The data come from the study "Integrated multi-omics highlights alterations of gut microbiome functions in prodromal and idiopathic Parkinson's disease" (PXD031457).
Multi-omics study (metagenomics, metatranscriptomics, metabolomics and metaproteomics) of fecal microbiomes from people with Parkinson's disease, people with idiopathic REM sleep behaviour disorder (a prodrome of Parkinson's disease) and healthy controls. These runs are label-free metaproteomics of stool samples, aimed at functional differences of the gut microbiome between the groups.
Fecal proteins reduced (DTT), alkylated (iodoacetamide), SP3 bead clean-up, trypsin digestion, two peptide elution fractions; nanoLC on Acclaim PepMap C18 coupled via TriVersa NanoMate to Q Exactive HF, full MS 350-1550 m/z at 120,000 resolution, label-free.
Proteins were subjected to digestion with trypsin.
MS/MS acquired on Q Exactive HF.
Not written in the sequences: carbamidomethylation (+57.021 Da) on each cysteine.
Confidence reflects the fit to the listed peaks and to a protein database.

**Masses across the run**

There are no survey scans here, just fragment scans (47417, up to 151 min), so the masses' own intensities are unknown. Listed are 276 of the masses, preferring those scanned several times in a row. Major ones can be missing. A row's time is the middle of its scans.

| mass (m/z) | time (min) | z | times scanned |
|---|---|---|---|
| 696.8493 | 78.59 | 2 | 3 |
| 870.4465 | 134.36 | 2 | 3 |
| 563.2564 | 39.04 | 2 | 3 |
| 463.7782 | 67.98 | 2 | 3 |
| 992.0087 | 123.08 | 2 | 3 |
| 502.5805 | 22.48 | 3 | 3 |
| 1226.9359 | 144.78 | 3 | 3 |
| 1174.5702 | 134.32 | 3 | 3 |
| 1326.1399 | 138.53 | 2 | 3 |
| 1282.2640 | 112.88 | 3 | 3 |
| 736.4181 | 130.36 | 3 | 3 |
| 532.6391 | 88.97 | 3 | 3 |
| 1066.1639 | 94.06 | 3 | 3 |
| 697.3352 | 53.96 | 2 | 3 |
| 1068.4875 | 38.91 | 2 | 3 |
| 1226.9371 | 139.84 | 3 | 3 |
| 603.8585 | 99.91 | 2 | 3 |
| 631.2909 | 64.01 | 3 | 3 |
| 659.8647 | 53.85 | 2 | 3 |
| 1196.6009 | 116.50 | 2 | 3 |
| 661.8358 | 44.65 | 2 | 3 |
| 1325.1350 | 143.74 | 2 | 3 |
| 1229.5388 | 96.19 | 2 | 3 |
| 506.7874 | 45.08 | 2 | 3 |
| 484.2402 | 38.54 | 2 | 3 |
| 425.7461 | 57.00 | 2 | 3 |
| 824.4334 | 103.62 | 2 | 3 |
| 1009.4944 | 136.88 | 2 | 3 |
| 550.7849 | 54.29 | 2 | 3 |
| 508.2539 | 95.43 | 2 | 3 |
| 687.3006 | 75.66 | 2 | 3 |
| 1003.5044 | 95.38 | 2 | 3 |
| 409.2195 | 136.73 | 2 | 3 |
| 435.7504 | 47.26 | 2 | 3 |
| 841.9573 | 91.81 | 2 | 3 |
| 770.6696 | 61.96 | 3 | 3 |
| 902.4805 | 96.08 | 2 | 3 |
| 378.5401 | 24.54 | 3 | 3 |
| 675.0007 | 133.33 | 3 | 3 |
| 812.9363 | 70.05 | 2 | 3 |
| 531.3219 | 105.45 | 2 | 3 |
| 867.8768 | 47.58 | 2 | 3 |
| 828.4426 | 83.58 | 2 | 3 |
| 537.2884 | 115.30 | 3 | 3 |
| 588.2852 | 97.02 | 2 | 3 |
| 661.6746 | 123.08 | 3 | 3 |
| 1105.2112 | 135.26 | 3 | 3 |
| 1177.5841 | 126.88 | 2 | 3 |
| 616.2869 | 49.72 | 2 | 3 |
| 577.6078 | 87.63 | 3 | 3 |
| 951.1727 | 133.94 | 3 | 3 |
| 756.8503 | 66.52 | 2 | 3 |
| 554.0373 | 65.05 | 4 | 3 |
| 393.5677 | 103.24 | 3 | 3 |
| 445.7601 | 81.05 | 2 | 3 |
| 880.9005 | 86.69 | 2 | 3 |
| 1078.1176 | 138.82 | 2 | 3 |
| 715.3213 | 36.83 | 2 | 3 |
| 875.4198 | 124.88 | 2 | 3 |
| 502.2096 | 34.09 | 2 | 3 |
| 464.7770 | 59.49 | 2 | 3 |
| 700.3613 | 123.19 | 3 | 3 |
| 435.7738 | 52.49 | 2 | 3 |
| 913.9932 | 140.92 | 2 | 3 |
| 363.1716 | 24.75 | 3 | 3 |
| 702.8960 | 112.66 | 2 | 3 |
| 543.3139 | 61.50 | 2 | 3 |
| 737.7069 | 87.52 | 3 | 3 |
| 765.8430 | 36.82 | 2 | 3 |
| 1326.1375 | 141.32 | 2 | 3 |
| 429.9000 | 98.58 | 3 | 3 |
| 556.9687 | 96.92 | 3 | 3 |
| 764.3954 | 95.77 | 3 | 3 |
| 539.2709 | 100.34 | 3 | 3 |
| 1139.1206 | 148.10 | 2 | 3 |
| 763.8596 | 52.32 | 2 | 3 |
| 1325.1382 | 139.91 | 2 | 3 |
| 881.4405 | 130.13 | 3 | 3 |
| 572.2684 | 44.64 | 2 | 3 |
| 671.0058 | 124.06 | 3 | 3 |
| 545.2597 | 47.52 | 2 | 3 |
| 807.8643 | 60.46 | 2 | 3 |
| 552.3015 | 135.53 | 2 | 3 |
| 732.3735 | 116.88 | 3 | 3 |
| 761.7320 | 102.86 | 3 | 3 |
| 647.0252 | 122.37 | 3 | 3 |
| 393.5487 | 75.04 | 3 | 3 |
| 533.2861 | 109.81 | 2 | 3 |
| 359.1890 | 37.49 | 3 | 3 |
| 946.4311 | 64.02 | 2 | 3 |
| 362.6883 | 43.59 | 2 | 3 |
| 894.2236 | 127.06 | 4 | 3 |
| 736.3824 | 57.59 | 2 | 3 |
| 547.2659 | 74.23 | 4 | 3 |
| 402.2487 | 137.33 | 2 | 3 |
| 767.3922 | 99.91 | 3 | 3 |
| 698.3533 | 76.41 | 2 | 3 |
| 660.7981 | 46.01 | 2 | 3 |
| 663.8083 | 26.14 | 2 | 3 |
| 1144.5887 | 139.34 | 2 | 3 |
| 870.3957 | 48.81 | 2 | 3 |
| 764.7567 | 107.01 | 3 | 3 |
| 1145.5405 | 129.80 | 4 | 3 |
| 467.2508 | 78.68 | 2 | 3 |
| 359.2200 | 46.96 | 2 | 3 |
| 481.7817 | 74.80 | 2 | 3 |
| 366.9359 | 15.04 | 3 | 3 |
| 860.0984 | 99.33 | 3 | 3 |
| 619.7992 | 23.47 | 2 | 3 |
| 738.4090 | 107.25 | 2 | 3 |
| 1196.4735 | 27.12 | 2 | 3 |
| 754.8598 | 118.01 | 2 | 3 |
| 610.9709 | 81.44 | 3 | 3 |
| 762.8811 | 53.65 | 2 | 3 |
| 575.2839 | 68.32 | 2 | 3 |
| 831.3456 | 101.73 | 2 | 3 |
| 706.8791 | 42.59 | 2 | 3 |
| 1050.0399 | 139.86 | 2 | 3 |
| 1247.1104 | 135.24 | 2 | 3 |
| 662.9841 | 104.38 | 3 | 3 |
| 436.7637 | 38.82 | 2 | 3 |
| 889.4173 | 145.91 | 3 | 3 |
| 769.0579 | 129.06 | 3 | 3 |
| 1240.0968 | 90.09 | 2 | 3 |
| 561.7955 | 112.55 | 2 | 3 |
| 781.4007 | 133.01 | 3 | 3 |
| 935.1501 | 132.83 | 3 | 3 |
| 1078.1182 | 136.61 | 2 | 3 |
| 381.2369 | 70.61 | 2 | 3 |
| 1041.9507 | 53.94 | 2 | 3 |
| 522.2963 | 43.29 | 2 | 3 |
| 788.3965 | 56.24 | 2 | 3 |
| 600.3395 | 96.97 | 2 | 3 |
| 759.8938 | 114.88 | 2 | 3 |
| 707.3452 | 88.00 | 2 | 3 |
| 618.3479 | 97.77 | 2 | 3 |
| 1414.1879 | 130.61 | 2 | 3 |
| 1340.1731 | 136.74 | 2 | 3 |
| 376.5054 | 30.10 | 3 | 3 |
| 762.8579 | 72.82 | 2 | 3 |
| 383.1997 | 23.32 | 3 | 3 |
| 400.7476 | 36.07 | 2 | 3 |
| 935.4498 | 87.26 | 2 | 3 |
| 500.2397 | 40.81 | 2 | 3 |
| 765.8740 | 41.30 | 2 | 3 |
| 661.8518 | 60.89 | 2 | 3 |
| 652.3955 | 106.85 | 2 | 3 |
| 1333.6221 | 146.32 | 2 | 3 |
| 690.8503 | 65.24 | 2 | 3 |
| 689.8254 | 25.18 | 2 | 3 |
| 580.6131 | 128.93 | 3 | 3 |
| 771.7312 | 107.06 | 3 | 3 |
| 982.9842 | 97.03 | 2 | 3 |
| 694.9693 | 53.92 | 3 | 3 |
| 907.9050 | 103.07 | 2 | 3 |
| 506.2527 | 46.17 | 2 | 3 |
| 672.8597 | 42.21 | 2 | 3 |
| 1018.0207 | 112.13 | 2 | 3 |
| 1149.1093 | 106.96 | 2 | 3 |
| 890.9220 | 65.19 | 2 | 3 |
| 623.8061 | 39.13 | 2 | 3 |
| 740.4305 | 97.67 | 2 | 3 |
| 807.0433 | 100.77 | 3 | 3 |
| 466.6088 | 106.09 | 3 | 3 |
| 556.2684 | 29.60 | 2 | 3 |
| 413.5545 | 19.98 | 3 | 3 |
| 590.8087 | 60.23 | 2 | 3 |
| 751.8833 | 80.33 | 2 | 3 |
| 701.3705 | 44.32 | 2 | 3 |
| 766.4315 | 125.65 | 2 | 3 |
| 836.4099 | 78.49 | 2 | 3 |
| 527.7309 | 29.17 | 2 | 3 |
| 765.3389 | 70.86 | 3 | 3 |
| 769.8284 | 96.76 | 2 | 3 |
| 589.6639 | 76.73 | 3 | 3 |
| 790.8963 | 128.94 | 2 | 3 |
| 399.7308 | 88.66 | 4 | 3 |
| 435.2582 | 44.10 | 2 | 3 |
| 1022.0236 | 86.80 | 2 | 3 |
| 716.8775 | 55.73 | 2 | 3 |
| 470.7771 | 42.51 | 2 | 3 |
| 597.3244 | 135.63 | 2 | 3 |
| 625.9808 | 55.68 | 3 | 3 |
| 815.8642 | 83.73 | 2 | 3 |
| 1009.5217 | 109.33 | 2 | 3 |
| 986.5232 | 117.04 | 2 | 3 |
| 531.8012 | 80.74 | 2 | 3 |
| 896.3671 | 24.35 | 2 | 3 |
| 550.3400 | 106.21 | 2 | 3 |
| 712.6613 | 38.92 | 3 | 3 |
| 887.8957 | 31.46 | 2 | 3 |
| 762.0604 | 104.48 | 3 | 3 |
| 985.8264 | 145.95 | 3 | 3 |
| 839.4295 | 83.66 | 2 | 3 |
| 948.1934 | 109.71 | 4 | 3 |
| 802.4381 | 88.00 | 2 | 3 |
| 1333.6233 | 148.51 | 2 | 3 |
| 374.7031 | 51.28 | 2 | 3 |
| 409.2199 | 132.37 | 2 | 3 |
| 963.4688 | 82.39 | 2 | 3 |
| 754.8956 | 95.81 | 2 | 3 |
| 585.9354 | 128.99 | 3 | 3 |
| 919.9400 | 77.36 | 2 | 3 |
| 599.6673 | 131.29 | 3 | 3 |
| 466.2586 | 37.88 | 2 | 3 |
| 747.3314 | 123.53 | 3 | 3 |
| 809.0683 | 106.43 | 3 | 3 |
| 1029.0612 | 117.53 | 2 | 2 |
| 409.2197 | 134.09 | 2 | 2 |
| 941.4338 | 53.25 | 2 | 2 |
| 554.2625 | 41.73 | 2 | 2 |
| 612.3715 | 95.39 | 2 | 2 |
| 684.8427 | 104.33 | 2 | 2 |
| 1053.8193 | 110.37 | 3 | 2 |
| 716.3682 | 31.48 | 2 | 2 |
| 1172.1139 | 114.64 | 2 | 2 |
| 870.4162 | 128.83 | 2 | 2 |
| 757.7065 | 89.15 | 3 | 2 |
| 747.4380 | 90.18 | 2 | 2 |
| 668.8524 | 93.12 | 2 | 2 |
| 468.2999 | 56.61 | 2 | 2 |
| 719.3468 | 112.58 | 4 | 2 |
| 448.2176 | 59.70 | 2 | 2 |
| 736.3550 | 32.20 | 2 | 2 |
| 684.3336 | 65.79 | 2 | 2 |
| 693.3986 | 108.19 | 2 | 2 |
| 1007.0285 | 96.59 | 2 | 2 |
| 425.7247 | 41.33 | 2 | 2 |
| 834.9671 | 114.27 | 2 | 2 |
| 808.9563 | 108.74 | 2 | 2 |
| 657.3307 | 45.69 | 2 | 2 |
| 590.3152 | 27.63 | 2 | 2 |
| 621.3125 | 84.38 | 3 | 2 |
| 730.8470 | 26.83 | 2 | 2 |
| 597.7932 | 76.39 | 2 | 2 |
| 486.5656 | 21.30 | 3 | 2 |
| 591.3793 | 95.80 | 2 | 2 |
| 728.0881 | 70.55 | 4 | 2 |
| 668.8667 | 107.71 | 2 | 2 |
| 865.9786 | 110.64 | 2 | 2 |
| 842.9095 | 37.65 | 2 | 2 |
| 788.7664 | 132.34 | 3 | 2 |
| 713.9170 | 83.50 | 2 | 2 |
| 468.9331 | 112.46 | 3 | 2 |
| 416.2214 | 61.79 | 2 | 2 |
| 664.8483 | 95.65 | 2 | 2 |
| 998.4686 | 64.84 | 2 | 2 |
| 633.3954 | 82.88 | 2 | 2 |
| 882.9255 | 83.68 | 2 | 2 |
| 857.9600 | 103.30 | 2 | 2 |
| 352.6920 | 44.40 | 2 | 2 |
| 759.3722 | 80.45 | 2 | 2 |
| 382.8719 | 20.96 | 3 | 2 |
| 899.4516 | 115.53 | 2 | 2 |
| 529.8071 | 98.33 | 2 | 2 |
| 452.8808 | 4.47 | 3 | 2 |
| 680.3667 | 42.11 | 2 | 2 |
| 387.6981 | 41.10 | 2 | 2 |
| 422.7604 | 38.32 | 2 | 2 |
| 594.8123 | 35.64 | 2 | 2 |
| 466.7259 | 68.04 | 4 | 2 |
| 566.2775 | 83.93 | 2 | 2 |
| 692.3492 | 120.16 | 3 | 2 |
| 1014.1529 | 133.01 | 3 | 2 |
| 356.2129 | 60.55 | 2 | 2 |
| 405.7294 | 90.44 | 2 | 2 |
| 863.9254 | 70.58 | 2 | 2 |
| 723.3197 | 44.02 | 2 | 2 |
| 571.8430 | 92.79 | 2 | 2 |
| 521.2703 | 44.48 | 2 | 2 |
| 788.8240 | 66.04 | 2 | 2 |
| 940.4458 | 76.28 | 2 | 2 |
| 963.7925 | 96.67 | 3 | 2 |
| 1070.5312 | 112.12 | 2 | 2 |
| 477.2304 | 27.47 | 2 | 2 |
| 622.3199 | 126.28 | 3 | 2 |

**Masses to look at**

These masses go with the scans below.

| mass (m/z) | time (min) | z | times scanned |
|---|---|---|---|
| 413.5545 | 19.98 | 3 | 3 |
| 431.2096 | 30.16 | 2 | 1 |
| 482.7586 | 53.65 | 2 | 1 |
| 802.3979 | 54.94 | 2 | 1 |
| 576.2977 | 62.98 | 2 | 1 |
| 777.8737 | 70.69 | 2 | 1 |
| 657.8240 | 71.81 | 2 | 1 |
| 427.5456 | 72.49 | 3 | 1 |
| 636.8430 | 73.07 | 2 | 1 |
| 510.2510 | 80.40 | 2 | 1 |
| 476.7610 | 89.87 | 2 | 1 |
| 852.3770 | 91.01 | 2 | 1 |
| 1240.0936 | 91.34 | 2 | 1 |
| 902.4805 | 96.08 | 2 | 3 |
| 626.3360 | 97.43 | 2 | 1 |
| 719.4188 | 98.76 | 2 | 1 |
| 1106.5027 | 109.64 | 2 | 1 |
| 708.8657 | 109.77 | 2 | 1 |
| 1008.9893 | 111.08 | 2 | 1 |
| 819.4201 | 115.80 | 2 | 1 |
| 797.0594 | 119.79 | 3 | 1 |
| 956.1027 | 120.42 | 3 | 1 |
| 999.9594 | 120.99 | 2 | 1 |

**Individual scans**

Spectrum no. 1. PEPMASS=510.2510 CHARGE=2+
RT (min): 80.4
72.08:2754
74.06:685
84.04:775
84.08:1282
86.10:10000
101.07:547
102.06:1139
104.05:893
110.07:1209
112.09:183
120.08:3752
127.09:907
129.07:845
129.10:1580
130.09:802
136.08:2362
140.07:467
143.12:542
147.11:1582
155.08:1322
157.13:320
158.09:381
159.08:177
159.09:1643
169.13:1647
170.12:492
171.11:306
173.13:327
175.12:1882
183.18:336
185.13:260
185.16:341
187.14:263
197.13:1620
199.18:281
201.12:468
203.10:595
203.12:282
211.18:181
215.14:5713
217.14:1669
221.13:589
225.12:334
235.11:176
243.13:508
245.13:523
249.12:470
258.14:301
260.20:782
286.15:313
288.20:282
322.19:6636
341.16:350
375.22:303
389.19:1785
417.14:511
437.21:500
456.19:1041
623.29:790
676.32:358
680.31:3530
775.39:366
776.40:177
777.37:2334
Matched peaks: 175.12: y1, 322.19: y2, 437.21: y3, 623.29: y4, 680.31: y5, 777.37: y6, 389.19: y6²⁺, 243.13: b2, 158.09: y1-NH3, 225.12: b2-H2O, 102.06: a1, 215.14: a2, 127.09: PG-CO internal, 155.08: PG internal, 341.16: PGW internal, 456.19: PGWD internal, 84.04: imm. E-H2O, 86.10: imm. L/I, 112.09: imm. R-NH3, 120.08: imm. F, 159.09: imm. W
Best match: EIPGWDFR
Chance of being right: 95%
Other contenders: none in contention

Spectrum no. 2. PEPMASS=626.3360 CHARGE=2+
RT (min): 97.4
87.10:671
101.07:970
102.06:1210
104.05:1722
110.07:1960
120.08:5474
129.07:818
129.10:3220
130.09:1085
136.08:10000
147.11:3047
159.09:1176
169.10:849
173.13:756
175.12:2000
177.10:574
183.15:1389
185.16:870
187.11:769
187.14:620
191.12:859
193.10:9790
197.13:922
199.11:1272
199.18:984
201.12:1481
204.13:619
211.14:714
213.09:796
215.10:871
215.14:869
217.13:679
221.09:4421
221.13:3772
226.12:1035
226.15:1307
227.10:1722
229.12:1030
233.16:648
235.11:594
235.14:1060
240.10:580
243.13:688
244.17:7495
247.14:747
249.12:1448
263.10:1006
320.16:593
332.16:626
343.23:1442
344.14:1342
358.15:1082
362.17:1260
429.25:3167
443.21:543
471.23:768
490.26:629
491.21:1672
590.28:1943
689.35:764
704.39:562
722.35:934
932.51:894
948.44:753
Matched peaks: 147.11: y1, 244.17: y2, 343.23: y3, 704.39: y6, 932.51: y8, 221.09: b2, 320.16: b3, 129.10: y1-H2O, 130.09: y1-NH3, 226.15: y2-H2O, 193.10: a2, 187.11: VD-CO internal, 197.13: VP internal, 201.12: DL-CO internal, 215.10: VD internal, 229.12: DL internal, 235.11: DF-CO internal, 247.14: FV internal, 263.10: DF internal, 344.14: DLD internal, 362.17: DFV internal, 443.21: VDLD internal, 491.21: DLDF internal, 120.08: imm. F, 136.08: imm. Y
Best match: GYVDLDFVVPK
Chance of being right: 99%
Other contenders: none in contention

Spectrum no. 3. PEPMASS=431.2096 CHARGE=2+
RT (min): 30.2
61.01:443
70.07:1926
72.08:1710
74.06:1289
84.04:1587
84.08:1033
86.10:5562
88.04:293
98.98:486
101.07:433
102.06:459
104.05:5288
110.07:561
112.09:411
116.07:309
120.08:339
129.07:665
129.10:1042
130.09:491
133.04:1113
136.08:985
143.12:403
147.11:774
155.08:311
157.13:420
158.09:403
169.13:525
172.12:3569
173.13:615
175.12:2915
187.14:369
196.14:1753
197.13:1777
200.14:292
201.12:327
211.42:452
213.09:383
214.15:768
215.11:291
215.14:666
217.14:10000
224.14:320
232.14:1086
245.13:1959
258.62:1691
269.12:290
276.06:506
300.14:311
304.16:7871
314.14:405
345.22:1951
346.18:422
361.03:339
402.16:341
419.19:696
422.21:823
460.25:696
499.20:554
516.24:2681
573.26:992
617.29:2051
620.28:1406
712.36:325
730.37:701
Matched peaks: 175.12: y1, 304.16: y2, 419.19: y3, 516.24: y4, 258.62: y4²⁺, 617.29: y5, 730.37: y6, 245.13: b2, 346.18: b3, 158.09: y1-NH3, 402.16: y3-NH3, 300.14: y5-H2O²⁺, 712.36: y6-H2O, 217.14: a2, 422.21: parent-H2O²⁺, 187.14: LT-CO internal, 197.13: LT-H2O internal, 213.09: PD internal, 215.14: LT internal, 70.07: imm. P, 74.06: imm. T, 84.04: imm. E-H2O, 86.10: imm. L/I, 88.04: imm. D, 102.06: imm. E, 104.05: imm. M, 112.09: imm. R-NH3
Best match: MLTPDER
Chance of being right: 99%
Other contenders: none in contention

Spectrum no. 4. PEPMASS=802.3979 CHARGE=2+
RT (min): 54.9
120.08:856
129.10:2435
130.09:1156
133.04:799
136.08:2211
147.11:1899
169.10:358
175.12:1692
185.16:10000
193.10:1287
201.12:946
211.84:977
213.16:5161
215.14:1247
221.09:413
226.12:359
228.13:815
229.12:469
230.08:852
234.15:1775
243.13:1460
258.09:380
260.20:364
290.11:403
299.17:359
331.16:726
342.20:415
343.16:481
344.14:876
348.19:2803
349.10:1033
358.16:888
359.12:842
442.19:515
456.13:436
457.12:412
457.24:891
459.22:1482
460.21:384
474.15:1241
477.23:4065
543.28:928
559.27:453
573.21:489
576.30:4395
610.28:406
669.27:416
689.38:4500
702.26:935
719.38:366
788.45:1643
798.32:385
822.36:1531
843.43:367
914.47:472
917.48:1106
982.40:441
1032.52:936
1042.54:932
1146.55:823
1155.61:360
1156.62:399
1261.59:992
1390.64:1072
Matched peaks: 147.11: y1, 234.15: y2, 348.19: y3, 477.23: y4, 576.30: y5, 689.38: y6, 788.45: y7, 917.48: y8, 1032.52: y9, 1146.55: y10, 1261.59: y11, 1390.64: y12, 213.16: b2, 342.20: b3, 129.10: y1-H2O, 130.09: y1-NH3, 331.16: y3-NH3, 459.22: y4-H2O, 559.27: y5-NH3, 669.27: b6-NH3, 798.32: b7-NH3, 185.16: a2, 201.12: EV-CO internal, 215.14: LE-CO internal, 229.12: EV internal, 230.08: DN internal, 243.13: LE internal, 343.16: VEN internal, 344.14: DEV internal, 358.16: LED internal, 359.12: EDN internal, 474.15: EDND internal
Best match: VLEDNDEVIVENSK picked at isotope +1
Chance of being right: 99%
Other contenders: none in contention

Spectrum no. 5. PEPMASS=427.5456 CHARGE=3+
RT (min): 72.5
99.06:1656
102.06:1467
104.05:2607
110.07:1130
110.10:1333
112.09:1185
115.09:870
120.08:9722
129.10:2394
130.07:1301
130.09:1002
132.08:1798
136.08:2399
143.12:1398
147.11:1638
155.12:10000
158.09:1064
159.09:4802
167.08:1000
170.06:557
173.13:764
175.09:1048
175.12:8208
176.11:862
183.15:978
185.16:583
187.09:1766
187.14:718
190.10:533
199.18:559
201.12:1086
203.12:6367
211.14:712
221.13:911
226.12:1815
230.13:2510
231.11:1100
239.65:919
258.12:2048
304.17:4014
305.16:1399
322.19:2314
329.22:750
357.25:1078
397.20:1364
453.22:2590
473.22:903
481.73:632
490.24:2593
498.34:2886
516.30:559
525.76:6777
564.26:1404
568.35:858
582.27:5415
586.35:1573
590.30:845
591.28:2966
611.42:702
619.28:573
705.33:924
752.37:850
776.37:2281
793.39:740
Matched peaks: 175.12: y1, 239.65: y3²⁺, 304.17: y4²⁺, 793.39: y6, 397.20: y6²⁺, 490.24: y7²⁺, 525.76: y8²⁺, 591.28: y9²⁺, 231.11: b2, 158.09: y1-NH3, 590.30: y4-NH3, 705.33: y5-NH3, 776.37: y6-NH3, 481.73: y7-NH3²⁺, 582.27: y9-H2O²⁺, 203.12: a2, 230.13: AW-CO internal, 258.12: AW internal, 102.06: imm. E, 104.05: imm. M, 112.09: imm. R-NH3, 120.08: imm. F, 159.09: imm. W
Best match: VMAWADEFRR
Chance of being right: 99%
Other contenders: none in contention

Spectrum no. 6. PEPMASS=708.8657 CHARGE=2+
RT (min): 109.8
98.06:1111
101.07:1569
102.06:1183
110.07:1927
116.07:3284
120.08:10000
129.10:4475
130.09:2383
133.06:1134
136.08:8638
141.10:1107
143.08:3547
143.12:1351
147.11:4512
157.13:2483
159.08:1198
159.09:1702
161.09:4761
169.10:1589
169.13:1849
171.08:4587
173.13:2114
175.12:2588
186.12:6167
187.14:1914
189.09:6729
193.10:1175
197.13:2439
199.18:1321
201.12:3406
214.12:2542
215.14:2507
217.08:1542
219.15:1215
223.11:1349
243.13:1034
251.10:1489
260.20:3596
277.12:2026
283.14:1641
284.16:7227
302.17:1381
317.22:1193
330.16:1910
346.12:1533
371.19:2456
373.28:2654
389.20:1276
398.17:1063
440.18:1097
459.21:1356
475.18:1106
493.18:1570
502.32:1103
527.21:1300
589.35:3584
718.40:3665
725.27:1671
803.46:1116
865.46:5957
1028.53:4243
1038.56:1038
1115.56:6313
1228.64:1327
Matched peaks: 147.11: y1, 260.20: y2, 373.28: y3, 502.32: y4, 589.35: y5, 718.40: y6, 865.46: y7, 1028.53: y8, 1115.56: y9, 1228.64: y10, 189.09: b2, 302.17: b3, 389.20: b4, 129.10: y1-H2O, 130.09: y1-NH3, 171.08: b2-H2O, 284.16: b3-H2O, 371.19: b4-H2O, 161.09: a2, 173.13: LS-CO internal, 187.14: TL-CO internal, 197.13: TL-H2O internal, 201.12: LS internal, 215.14: TL internal, 217.08: ES internal, 223.11: SY-CO internal, 243.13: EI internal, 251.10: SY internal, 277.12: FE internal, 330.16: SEI internal, 346.12: ESE internal, 398.17: SYF internal, 459.21: ESEI internal, 527.21: SYFE internal, 102.06: imm. E, 120.08: imm. F, 136.08: imm. Y
Best match: STLSYFESEILK
Chance of being right: 99%
Other contenders: none in contention

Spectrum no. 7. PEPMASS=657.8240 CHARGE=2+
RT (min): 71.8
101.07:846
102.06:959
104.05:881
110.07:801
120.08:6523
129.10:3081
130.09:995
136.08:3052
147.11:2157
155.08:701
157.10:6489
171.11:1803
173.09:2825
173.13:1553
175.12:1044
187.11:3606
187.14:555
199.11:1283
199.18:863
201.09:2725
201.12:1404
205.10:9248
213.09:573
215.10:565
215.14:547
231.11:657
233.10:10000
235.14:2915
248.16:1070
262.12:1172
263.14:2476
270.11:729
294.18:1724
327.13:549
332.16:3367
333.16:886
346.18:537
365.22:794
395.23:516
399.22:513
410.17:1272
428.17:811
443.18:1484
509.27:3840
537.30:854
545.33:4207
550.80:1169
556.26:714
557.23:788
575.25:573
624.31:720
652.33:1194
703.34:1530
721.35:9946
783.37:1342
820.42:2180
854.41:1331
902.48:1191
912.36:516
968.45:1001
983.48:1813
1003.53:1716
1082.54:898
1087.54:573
Matched peaks: 147.11: y1, 294.18: y2, 395.23: y3, 509.27: y5, 721.35: y7, 820.42: y8, 983.48: y9, 1082.54: y10, 233.10: b2, 332.16: b3, 129.10: y1-H2O, 130.09: y1-NH3, 703.34: y7-H2O, 205.10: a2, 213.09: PD internal, 231.11: MV internal, 235.14: VY-CO internal, 263.14: VY internal, 270.11: PDG internal, 327.13: PDGG internal, 428.17: PDGGT internal, 575.25: PDGGTF internal, 104.05: imm. M, 120.08: imm. F, 136.08: imm. Y
Best match: TMVYVPDGGTFK
Chance of being right: 99%
Other contenders: none in contention

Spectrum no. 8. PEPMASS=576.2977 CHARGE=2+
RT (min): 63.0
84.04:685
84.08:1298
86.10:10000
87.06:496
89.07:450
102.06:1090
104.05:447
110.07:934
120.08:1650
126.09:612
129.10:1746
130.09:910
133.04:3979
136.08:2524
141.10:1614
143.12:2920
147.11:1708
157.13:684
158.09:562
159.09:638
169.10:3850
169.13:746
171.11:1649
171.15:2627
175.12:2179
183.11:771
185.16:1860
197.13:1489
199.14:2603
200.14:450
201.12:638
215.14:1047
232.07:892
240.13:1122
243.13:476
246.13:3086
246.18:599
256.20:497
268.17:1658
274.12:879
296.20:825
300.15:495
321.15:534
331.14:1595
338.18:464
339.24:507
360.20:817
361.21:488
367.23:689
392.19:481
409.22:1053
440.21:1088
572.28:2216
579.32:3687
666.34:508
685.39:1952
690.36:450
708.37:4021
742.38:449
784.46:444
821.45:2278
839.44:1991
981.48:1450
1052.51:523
Matched peaks: 175.12: y1, 338.18: y2, 409.22: y3, 579.32: y5, 708.37: y6, 821.45: y7, 981.48: y8, 1052.51: y9, 171.11: b2, 331.14: b3, 158.09: y1-NH3, 321.15: y2-NH3, 392.19: y3-NH3, 690.36: y6-H2O, 143.12: a2, 300.15: LEG internal, 84.04: imm. E-H2O, 86.10: imm. L/I, 102.06: imm. E, 133.04: imm. C(cam), 136.08: imm. Y
Best match: VACLEGIAYR
Chance of being right: 99%
Other contenders: none in contention
Likely interfering peptide: APVVVPAGVDVK/2 at m/z 575.85, with 147.11: y1, 169.10: b2, 246.18: y2, 268.17: b3, 361.21: y3, 367.23: b4, 685.39: y7

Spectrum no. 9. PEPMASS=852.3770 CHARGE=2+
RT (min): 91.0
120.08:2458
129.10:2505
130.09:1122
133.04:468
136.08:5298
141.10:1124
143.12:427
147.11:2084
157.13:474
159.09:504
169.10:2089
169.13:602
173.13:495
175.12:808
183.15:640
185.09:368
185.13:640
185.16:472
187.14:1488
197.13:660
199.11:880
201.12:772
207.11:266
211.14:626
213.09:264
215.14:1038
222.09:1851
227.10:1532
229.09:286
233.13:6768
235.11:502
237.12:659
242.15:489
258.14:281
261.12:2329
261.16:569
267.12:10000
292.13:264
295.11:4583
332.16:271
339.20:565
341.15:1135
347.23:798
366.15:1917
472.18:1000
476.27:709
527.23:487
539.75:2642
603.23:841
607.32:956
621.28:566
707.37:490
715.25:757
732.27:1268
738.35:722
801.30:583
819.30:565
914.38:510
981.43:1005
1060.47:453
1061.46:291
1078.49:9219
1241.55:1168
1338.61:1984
Matched peaks: 147.11: y1, 347.23: y3, 476.27: y4, 607.32: y5, 738.35: y6, 981.43: y8, 1078.49: y9, 539.75: y9²⁺, 1241.55: y10, 621.28: y10²⁺, 1338.61: y11, 295.11: b2, 366.15: b3, 129.10: y1-H2O, 130.09: y1-NH3, 1060.47: y9-H2O, 1061.46: y9-NH3, 267.12: a2, 141.10: AP-CO internal, 169.10: AP internal, 173.13: SI-CO internal, 199.11: PE-CO internal, 201.12: SI internal, 207.11: YA-CO internal, 227.10: PE internal, 233.13: PY-CO internal, 235.11: YA internal, 261.12: PY internal, 332.16: YAP internal, 341.15: PEN internal, 472.18: PENM internal, 603.23: PENMM internal, 732.27: PENMME internal, 136.08: imm. Y
Best match: MYAPYPENMMESIK
Chance of being right: 99%
Other contenders: none in contention

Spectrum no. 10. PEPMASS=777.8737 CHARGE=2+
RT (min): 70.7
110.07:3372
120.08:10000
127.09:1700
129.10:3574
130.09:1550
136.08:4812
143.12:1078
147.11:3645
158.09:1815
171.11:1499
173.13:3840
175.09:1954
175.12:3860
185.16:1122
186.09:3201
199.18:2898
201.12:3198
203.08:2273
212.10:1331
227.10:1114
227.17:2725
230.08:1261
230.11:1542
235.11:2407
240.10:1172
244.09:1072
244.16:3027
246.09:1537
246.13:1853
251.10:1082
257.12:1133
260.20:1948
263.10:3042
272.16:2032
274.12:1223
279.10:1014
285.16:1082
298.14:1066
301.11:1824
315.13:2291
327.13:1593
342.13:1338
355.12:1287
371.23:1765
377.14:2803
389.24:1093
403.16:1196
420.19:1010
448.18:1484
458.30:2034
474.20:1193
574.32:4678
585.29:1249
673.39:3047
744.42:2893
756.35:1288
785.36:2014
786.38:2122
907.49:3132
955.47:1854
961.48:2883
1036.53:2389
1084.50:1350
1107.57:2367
Matched peaks: 147.11: y1, 260.20: y2, 389.24: y3, 574.32: y5, 673.39: y6, 744.42: y7, 907.49: y8, 1036.53: y9, 1107.57: y10, 263.10: b2, 377.14: b3, 448.18: b4, 129.10: y1-H2O, 130.09: y1-NH3, 371.23: y3-H2O, 235.11: a2, 420.19: a4, 257.12: NAA internal, 285.16: VGQ internal, 301.11: DNA internal, 315.13: GQE internal, 120.08: imm. F, 136.08: imm. Y
Best match: FDNAAEYAVGQEIK
Chance of being right: 99%
Other contenders: none in contention

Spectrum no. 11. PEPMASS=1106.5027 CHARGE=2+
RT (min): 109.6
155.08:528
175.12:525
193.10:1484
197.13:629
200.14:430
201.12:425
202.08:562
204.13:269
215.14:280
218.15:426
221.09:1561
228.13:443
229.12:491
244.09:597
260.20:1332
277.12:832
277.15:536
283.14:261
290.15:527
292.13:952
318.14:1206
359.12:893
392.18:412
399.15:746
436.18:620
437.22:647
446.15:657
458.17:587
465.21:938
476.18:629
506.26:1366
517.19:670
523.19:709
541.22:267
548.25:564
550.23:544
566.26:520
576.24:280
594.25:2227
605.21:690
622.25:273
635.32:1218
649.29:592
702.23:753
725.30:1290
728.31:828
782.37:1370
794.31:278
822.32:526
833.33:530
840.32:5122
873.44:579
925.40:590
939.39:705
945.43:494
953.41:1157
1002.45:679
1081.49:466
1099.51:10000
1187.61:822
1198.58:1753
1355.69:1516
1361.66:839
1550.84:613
Matched peaks: 260.20: y2, 506.26: y4, 635.32: y5, 782.37: y6, 945.43: y7, 1002.45: y8, 1099.51: y9, 1198.58: y10, 1361.66: y11, 221.09: b2, 292.13: b3, 622.25: b6, 1081.49: y9-H2O, 476.18: b5-NH3, 605.21: b6-NH3, 833.33: b8-NH3, 193.10: a2, 594.25: a6, 155.08: PG internal, 197.13: VP internal, 201.12: DL-CO internal, 202.08: SN internal, 229.12: DL internal, 244.09: NE internal, 277.12: FE internal, 277.15: LY internal, 318.14: PGY internal, 359.12: NED internal, 392.18: DLY internal, 436.18: YASN internal, 446.15: SNED internal, 465.21: PGYF internal, 523.19: FEMD internal, 725.30: PGYFEM internal
Best match: GYASNEDLYVPGYFEMDIK picked at isotope +1
Chance of being right: 99%
Other contenders: none in contention

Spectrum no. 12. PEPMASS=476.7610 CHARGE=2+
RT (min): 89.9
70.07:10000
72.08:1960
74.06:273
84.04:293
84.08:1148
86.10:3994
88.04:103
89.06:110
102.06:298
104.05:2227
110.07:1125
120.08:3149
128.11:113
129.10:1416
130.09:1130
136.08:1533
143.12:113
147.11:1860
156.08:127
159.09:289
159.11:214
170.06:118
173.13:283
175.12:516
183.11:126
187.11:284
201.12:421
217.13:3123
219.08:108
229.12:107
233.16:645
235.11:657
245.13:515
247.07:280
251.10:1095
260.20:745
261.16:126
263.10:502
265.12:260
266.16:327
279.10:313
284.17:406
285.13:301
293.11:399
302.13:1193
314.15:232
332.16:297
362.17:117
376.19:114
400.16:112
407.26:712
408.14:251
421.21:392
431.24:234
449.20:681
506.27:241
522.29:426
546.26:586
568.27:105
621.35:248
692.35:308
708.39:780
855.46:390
Matched peaks: 147.11: y1, 260.20: y2, 407.26: y3, 522.29: y4, 621.35: y5, 708.39: y6, 855.46: y7, 245.13: b2, 332.16: b3, 546.26: b5, 129.10: y1-H2O, 130.09: y1-NH3, 314.15: b3-H2O, 217.13: a2, 159.11: SV-CO internal, 187.11: SV internal, 233.16: FL-CO internal, 235.11: FS internal, 261.16: FL internal, 263.10: DF internal, 302.13: SVD internal, 362.17: VDF internal, 376.19: DFL internal, 449.20: FSVD internal, 70.07: imm. P, 72.08: imm. V, 84.08: imm. K-NH3, 86.10: imm. L/I, 88.04: imm. D, 120.08: imm. F
Best match: PFSVDFLK
Chance of being right: 99%
Other contenders: none in contention

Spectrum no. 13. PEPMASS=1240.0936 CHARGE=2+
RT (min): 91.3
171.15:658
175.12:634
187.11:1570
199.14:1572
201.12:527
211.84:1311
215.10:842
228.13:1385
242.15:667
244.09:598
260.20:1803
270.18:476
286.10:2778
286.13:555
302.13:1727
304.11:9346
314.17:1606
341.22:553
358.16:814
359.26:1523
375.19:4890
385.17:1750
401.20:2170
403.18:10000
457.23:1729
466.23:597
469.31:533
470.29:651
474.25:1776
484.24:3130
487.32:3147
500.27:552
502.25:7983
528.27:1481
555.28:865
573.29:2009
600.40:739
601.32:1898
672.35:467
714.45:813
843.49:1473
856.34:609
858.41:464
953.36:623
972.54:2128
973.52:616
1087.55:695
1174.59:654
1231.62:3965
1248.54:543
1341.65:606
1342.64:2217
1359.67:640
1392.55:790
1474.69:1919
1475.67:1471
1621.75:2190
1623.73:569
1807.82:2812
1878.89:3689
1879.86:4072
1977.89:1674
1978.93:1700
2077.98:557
Matched peaks: 260.20: y2, 359.26: y3, 487.32: y4, 600.40: y5, 714.45: y6, 843.49: y7, 972.54: y8, 1087.55: y9, 1174.59: y10, 1231.62: y11, 1359.67: y12, 1474.69: y13, 1621.75: y14, 1807.82: y16, 1878.89: y17, 304.11: b3, 403.18: b4, 502.25: b5, 601.32: b6, 672.35: b7, 858.41: b9, 469.31: y4-H2O, 470.29: y4-NH3, 1341.65: y12-H2O, 1342.64: y12-NH3, 286.10: b3-H2O, 385.17: b4-H2O, 484.24: b5-H2O, 375.19: a4, 474.25: a5, 171.15: VV-CO internal, 187.11: DV-CO internal, 199.14: VV internal, 215.10: DV internal, 228.13: NI internal, 242.15: IQ internal, 244.09: DQ internal, 270.18: VVA internal, 302.13: SDV internal, 314.17: DVV internal, 341.22: IQV internal, 401.20: SDVV internal
Best match: TSDVVVAGEFDQGSDEENIQVLK
Chance of being right: 99%
Other contenders: none in contention

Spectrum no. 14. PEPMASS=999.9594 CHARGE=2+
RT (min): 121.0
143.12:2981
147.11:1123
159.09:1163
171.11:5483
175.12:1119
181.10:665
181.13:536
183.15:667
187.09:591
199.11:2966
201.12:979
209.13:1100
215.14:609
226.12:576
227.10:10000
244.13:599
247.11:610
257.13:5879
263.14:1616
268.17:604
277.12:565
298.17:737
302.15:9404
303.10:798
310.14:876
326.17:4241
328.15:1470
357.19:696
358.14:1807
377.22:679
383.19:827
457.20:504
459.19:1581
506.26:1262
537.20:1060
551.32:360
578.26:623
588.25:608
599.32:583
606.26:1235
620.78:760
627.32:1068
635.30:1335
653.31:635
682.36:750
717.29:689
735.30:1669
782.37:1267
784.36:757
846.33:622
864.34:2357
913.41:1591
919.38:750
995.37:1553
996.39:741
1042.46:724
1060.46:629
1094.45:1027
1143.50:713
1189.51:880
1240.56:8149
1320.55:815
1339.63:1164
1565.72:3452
Matched peaks: 147.11: y1, 377.22: y3, 506.26: y4, 635.30: y5, 782.37: y6, 913.41: y7, 1042.46: y8, 1143.50: y9, 1240.56: y10, 620.78: y10²⁺, 1339.63: y11, 1565.72: y13, 171.11: b2, 302.15: b3, 143.12: a2, 298.17: VPT internal, 310.14: PTE-H2O internal, 326.17: PEV internal, 328.15: PTE internal, 358.14: MPE internal, 459.19: PTEM internal, 537.20: EMFE internal, 606.26: PTEMF internal, 653.31: PEVPTE internal, 735.30: PTEMFE internal
Best match: GIMMPEVPTEMFEEMVK picked at isotope +1
Chance of being right: 99%
Other contenders: none in contention

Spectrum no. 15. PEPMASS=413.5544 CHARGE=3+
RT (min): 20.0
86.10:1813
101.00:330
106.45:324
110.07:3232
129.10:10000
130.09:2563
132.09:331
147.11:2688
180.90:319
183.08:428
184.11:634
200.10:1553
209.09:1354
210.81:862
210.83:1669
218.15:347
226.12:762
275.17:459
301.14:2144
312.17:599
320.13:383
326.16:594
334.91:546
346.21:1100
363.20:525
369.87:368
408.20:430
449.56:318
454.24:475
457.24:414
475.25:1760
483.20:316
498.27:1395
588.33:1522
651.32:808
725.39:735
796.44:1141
Matched peaks: no assignments
Best match: unknown

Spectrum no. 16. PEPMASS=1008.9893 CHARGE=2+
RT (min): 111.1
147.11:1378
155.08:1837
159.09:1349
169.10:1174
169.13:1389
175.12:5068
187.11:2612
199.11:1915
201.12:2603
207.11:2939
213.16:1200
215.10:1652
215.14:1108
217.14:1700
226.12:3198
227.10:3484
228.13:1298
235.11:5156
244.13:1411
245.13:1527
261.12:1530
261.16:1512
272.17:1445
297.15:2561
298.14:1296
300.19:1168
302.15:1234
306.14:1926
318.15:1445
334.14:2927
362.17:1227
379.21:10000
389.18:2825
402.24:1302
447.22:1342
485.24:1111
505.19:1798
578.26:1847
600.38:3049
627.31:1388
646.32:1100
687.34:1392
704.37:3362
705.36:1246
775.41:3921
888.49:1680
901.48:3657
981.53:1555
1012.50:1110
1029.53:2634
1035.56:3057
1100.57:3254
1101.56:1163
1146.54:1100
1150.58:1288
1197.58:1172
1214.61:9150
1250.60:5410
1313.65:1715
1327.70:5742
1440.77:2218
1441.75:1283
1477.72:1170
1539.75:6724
Matched peaks: 175.12: y1, 379.21: y3, 704.37: y6, 775.41: y7, 888.49: y8, 1035.56: y9, 1150.58: y10, 1313.65: y11, 1539.75: y13, 235.11: b2, 306.14: b3, 687.34: y6-NH3, 389.18: b4-H2O, 207.11: a2, 226.12: AAT-H2O internal, 244.13: AAT internal, 298.14: APE internal, 447.22: DFIA internal
Best match: YAATAPEYDFIAPIDGFR
Chance of being right: 99%
Other contenders: none in contention

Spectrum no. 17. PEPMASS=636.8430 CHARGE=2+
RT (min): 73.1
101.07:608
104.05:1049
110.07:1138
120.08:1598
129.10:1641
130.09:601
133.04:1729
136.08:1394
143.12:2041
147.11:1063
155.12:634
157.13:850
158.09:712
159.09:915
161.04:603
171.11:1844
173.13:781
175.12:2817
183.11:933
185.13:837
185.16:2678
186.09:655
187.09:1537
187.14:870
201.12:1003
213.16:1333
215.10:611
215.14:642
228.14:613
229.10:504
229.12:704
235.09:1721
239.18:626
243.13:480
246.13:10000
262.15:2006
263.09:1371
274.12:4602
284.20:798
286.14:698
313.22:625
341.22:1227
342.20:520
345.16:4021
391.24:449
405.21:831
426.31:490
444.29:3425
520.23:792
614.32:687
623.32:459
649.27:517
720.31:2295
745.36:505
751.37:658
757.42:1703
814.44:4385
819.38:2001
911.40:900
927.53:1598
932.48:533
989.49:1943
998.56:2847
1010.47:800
Matched peaks: 405.21: y3, 520.23: y4, 649.27: y5, 720.31: y6, 819.38: y7, 932.48: y8, 989.49: y9, 171.11: b2, 284.20: b3, 341.22: b4, 143.12: a2, 313.22: a4
Best match: GIIGLVAEDRTE
Chance of being right: 99%
Other contenders: none in contention

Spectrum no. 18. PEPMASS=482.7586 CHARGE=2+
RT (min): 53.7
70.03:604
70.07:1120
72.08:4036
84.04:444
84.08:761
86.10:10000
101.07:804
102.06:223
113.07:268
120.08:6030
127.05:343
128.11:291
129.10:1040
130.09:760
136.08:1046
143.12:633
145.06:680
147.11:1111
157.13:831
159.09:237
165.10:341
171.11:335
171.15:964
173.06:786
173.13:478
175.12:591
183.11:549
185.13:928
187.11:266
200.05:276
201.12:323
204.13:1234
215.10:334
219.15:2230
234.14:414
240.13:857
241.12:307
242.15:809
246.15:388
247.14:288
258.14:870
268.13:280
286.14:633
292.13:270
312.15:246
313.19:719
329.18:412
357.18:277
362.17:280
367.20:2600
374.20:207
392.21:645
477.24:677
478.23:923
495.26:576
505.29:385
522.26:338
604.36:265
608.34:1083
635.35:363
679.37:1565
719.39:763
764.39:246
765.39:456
Matched peaks: 147.11: y1, 204.13: y2, 367.20: y3, 495.26: y4, 608.34: y5, 679.37: y6, 173.06: b2, 286.14: b3, 357.18: b4, 129.10: y1-H2O, 130.09: y1-NH3, 187.11: y2-NH3, 477.24: y4-H2O, 478.23: y4-NH3, 268.13: b3-H2O, 145.06: a2, 258.14: a3, 329.18: a4, 143.12: GL-CO internal, 157.13: LA-CO internal, 171.11: GL internal, 185.13: LA internal, 242.15: LQ internal, 292.13: QY internal, 313.19: ALQ internal, 84.04: imm. Q-NH3, 84.08: imm. K-NH3, 86.10: imm. L/I, 101.07: imm. Q, 136.08: imm. Y
Best match: N(deam)GLALQYGK
Chance of being right: 99%
Other contenders: none in contention

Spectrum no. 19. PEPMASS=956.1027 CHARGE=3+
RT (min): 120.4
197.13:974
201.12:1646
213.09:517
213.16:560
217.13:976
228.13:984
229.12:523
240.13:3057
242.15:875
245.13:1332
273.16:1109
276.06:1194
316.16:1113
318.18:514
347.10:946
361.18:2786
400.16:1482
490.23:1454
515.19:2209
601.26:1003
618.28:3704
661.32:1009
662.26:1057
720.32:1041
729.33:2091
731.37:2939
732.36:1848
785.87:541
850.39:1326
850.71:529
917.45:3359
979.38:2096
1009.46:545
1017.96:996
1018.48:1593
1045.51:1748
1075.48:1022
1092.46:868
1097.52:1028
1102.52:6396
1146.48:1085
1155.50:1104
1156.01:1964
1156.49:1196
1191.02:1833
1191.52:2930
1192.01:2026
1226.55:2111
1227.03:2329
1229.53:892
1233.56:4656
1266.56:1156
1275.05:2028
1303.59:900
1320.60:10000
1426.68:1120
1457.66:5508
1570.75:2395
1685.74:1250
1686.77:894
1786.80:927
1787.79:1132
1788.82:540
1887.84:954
Matched peaks: 361.18: y3, 490.23: y4, 618.28: y5, 731.37: y6, 917.45: y7, 1045.51: y8, 1102.52: y9, 1233.56: y10, 1320.60: y11, 1457.66: y12, 729.33: y12²⁺, 1570.75: y13, 785.87: y13²⁺, 1685.74: y14, 1786.80: y15, 1887.84: y16, 1017.96: y17²⁺, 1075.48: y18²⁺, 1155.50: y19²⁺, 1191.02: y20²⁺, 1226.55: y21²⁺, 1275.05: y22²⁺, 318.18: b3, 601.26: y5-NH3, 1303.59: y11-NH3, 720.32: y12-H2O²⁺, 1009.46: y17-NH3²⁺, 1146.48: y19-H2O²⁺, 1266.56: y22-NH3²⁺, 201.12: DL-CO internal, 217.13: FP-CO internal, 229.12: DL internal, 240.13: PAA internal, 242.15: IQ internal, 245.13: FP internal, 276.06: CD internal, 316.16: FPA internal, 347.10: ACD internal, 400.16: PAAC internal, 662.26: PAACDF internal, 1156.01: y19²⁺ M+1, 1191.52: y20²⁺ M+1, 1787.79: y15 M+1
Best match: GIFPAACDFTTDLHSMGQWIQEGER
Chance of being right: 99%
Other contenders: none in contention

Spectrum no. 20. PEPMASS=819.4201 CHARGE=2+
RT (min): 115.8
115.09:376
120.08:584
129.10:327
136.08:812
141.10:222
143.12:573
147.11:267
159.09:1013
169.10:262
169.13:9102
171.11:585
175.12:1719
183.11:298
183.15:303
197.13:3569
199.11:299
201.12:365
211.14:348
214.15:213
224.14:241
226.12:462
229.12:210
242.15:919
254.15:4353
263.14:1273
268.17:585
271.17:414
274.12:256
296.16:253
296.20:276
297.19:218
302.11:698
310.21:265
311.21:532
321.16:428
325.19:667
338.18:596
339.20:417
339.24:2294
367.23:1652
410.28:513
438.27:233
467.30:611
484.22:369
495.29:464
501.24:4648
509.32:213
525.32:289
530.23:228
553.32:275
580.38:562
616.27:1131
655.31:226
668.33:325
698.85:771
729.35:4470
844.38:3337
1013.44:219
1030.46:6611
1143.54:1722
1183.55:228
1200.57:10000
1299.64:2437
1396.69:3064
Matched peaks: 175.12: y1, 338.18: y2, 501.24: y3, 616.27: y4, 729.35: y5, 844.38: y6, 1030.46: y7, 1143.54: y8, 1200.57: y9, 1299.64: y10, 1396.69: y11, 698.85: y11²⁺, 242.15: b3, 339.20: b4, 438.27: b5, 495.29: b6, 321.16: y2-NH3, 484.22: y3-NH3, 1013.44: y7-NH3, 224.14: b3-H2O, 214.15: a3, 311.21: a4, 410.28: a5, 467.30: a6, 143.12: GL-CO internal, 169.13: PV-CO internal, 171.11: GL internal, 183.15: LP-CO internal, 197.13: PV internal, 201.12: DL-CO internal, 211.14: LP internal, 229.12: DL internal, 254.15: PVG internal, 268.17: GLP internal, 274.12: WD-CO internal, 302.11: WD internal, 310.21: LPV internal, 367.23: GLPV internal, 530.23: WDLD internal, 553.32: PVGLW internal, 136.08: imm. Y, 159.09: imm. W
Best match: AGLPVGLWDLDYYR
Chance of being right: 99%
Other contenders: none in contention

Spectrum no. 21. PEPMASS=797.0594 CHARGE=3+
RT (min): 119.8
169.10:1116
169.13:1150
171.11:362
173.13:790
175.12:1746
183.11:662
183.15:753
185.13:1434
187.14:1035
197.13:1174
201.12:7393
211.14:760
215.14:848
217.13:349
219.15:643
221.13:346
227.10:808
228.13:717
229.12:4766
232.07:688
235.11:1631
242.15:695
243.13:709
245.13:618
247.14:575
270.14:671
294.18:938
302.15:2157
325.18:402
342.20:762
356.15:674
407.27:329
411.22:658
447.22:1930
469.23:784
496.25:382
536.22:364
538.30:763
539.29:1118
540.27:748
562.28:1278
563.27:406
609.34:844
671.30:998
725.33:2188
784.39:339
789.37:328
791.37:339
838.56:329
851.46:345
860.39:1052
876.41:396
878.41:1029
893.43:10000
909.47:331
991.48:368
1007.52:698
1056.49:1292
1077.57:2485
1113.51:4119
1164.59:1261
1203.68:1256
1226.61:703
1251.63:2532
Matched peaks: 175.12: y1, 562.28: y5, 725.33: y6, 893.43: y8, 447.22: y8²⁺, 1056.49: y9, 1113.51: y10, 1226.61: y11, 185.13: b2, 563.27: b5, 791.37: b7, 878.41: b8, 991.48: b9, 876.41: y8-NH3, 860.39: b8-H2O, 536.22: CFLD internal
Best match: LAACFLDSLATLGYPAYGCGIR
Chance of being right: 99%
Other contenders: none in contention

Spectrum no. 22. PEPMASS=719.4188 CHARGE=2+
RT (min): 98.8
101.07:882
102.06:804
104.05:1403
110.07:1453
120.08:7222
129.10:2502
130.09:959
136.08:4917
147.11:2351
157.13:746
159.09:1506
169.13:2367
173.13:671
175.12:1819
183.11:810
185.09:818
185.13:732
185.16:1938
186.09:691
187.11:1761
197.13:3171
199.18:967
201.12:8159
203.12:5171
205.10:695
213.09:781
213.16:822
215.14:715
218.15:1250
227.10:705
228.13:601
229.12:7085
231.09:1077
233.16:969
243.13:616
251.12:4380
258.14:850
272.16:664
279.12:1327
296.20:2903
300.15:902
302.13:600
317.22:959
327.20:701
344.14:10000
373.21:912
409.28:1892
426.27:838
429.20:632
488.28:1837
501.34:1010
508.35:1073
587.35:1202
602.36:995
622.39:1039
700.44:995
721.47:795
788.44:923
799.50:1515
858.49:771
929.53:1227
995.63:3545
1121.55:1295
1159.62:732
Matched peaks: 147.11: y1, 488.28: y4, 587.35: y5, 700.44: y6, 799.50: y7, 995.63: y9, 229.12: b2, 344.14: b3, 129.10: y1-H2O, 130.09: y1-NH3, 258.14: y2-NH3, 201.12: a2, 296.20: VPV internal, 327.20: LVN internal, 409.28: PVVL internal, 426.27: VLVN internal, 508.35: PVVLV internal, 622.39: PVVLVN internal, 101.07: imm. Q
Best match: DLDVPVVLVNVQK
Chance of being right: 99%
Other contenders: none in contention
Likely interfering peptide: FMTEAELDALVAK/2 at m/z 719.37, with 218.15: y2, 279.12: b2, 317.22: y3, 501.34: y5, 858.49: y8, 929.53: y9, 1159.62: y11

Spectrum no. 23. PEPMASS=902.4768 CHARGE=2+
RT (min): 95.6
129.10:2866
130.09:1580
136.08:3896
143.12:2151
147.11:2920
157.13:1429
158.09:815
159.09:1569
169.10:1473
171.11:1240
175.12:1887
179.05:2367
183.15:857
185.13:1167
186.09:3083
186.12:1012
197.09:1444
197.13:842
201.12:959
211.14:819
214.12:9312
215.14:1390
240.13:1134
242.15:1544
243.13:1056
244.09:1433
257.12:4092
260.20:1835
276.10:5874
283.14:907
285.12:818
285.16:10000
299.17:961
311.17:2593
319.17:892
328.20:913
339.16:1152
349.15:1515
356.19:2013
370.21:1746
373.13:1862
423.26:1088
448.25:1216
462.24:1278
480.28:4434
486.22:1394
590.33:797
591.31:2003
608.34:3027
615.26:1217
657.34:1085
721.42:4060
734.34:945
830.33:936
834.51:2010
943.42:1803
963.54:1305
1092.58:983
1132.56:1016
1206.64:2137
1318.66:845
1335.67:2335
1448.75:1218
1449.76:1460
Matched peaks: 147.11: y1, 260.20: y2, 423.26: y3, 480.28: y4, 608.34: y5, 721.42: y6, 834.51: y7, 963.54: y8, 1092.58: y9, 1206.64: y10, 1335.67: y11, 1448.75: y12, 214.12: b2, 285.16: b3, 356.19: b4, 129.10: y1-H2O, 130.09: y1-NH3, 591.31: y5-NH3, 1318.66: y11-NH3, 197.09: b2-NH3, 339.16: b4-NH3, 186.12: a2, 328.20: a4, 157.13: AL-CO internal, 158.09: NA-CO internal, 185.13: AL internal, 186.09: NA internal, 215.14: LE-CO internal, 242.15: IQ internal, 243.13: LE internal, 244.09: EN internal, 257.12: NAA internal, 299.17: IQG internal, 349.15: QGY internal, 370.21: NAAL internal, 373.13: ENE internal, 462.24: IQGY internal, 486.22: LENE internal, 136.08: imm. Y, 1449.76: y12 M+1
Best match: VNAALENEEIIQGYIK
Chance of being right: 99%
Other contenders: none in contention

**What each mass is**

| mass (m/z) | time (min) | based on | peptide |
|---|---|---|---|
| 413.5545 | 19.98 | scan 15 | unknown |
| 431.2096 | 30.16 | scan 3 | MLTPDER |
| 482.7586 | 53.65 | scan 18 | N(deam)GLALQYGK |
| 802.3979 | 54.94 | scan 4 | VLEDNDEVIVENSK picked at isotope +1 |
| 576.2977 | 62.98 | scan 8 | VACLEGIAYR |
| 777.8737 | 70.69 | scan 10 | FDNAAEYAVGQEIK |
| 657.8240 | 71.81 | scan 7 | TMVYVPDGGTFK |
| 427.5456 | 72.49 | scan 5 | VMAWADEFRR |
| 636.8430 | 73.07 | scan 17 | GIIGLVAEDRTE |
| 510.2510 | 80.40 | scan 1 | EIPGWDFR |
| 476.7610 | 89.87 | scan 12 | PFSVDFLK |
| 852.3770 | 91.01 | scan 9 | MYAPYPENMMESIK |
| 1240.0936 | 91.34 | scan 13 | TSDVVVAGEFDQGSDEENIQVLK |
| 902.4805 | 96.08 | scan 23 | VNAALENEEIIQGYIK |
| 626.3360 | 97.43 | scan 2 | GYVDLDFVVPK |
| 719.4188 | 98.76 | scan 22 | DLDVPVVLVNVQK |
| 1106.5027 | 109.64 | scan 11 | GYASNEDLYVPGYFEMDIK picked at isotope +1 |
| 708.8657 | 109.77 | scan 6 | STLSYFESEILK |
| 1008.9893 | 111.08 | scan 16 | YAATAPEYDFIAPIDGFR |
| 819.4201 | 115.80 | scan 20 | AGLPVGLWDLDYYR |
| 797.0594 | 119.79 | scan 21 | LAACFLDSLATLGYPAYGCGIR |
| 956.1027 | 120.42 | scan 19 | GIFPAACDFTTDLHSMGQWIQEGER |
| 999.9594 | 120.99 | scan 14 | GIMMPEVPTEMFEEMVK picked at isotope +1 |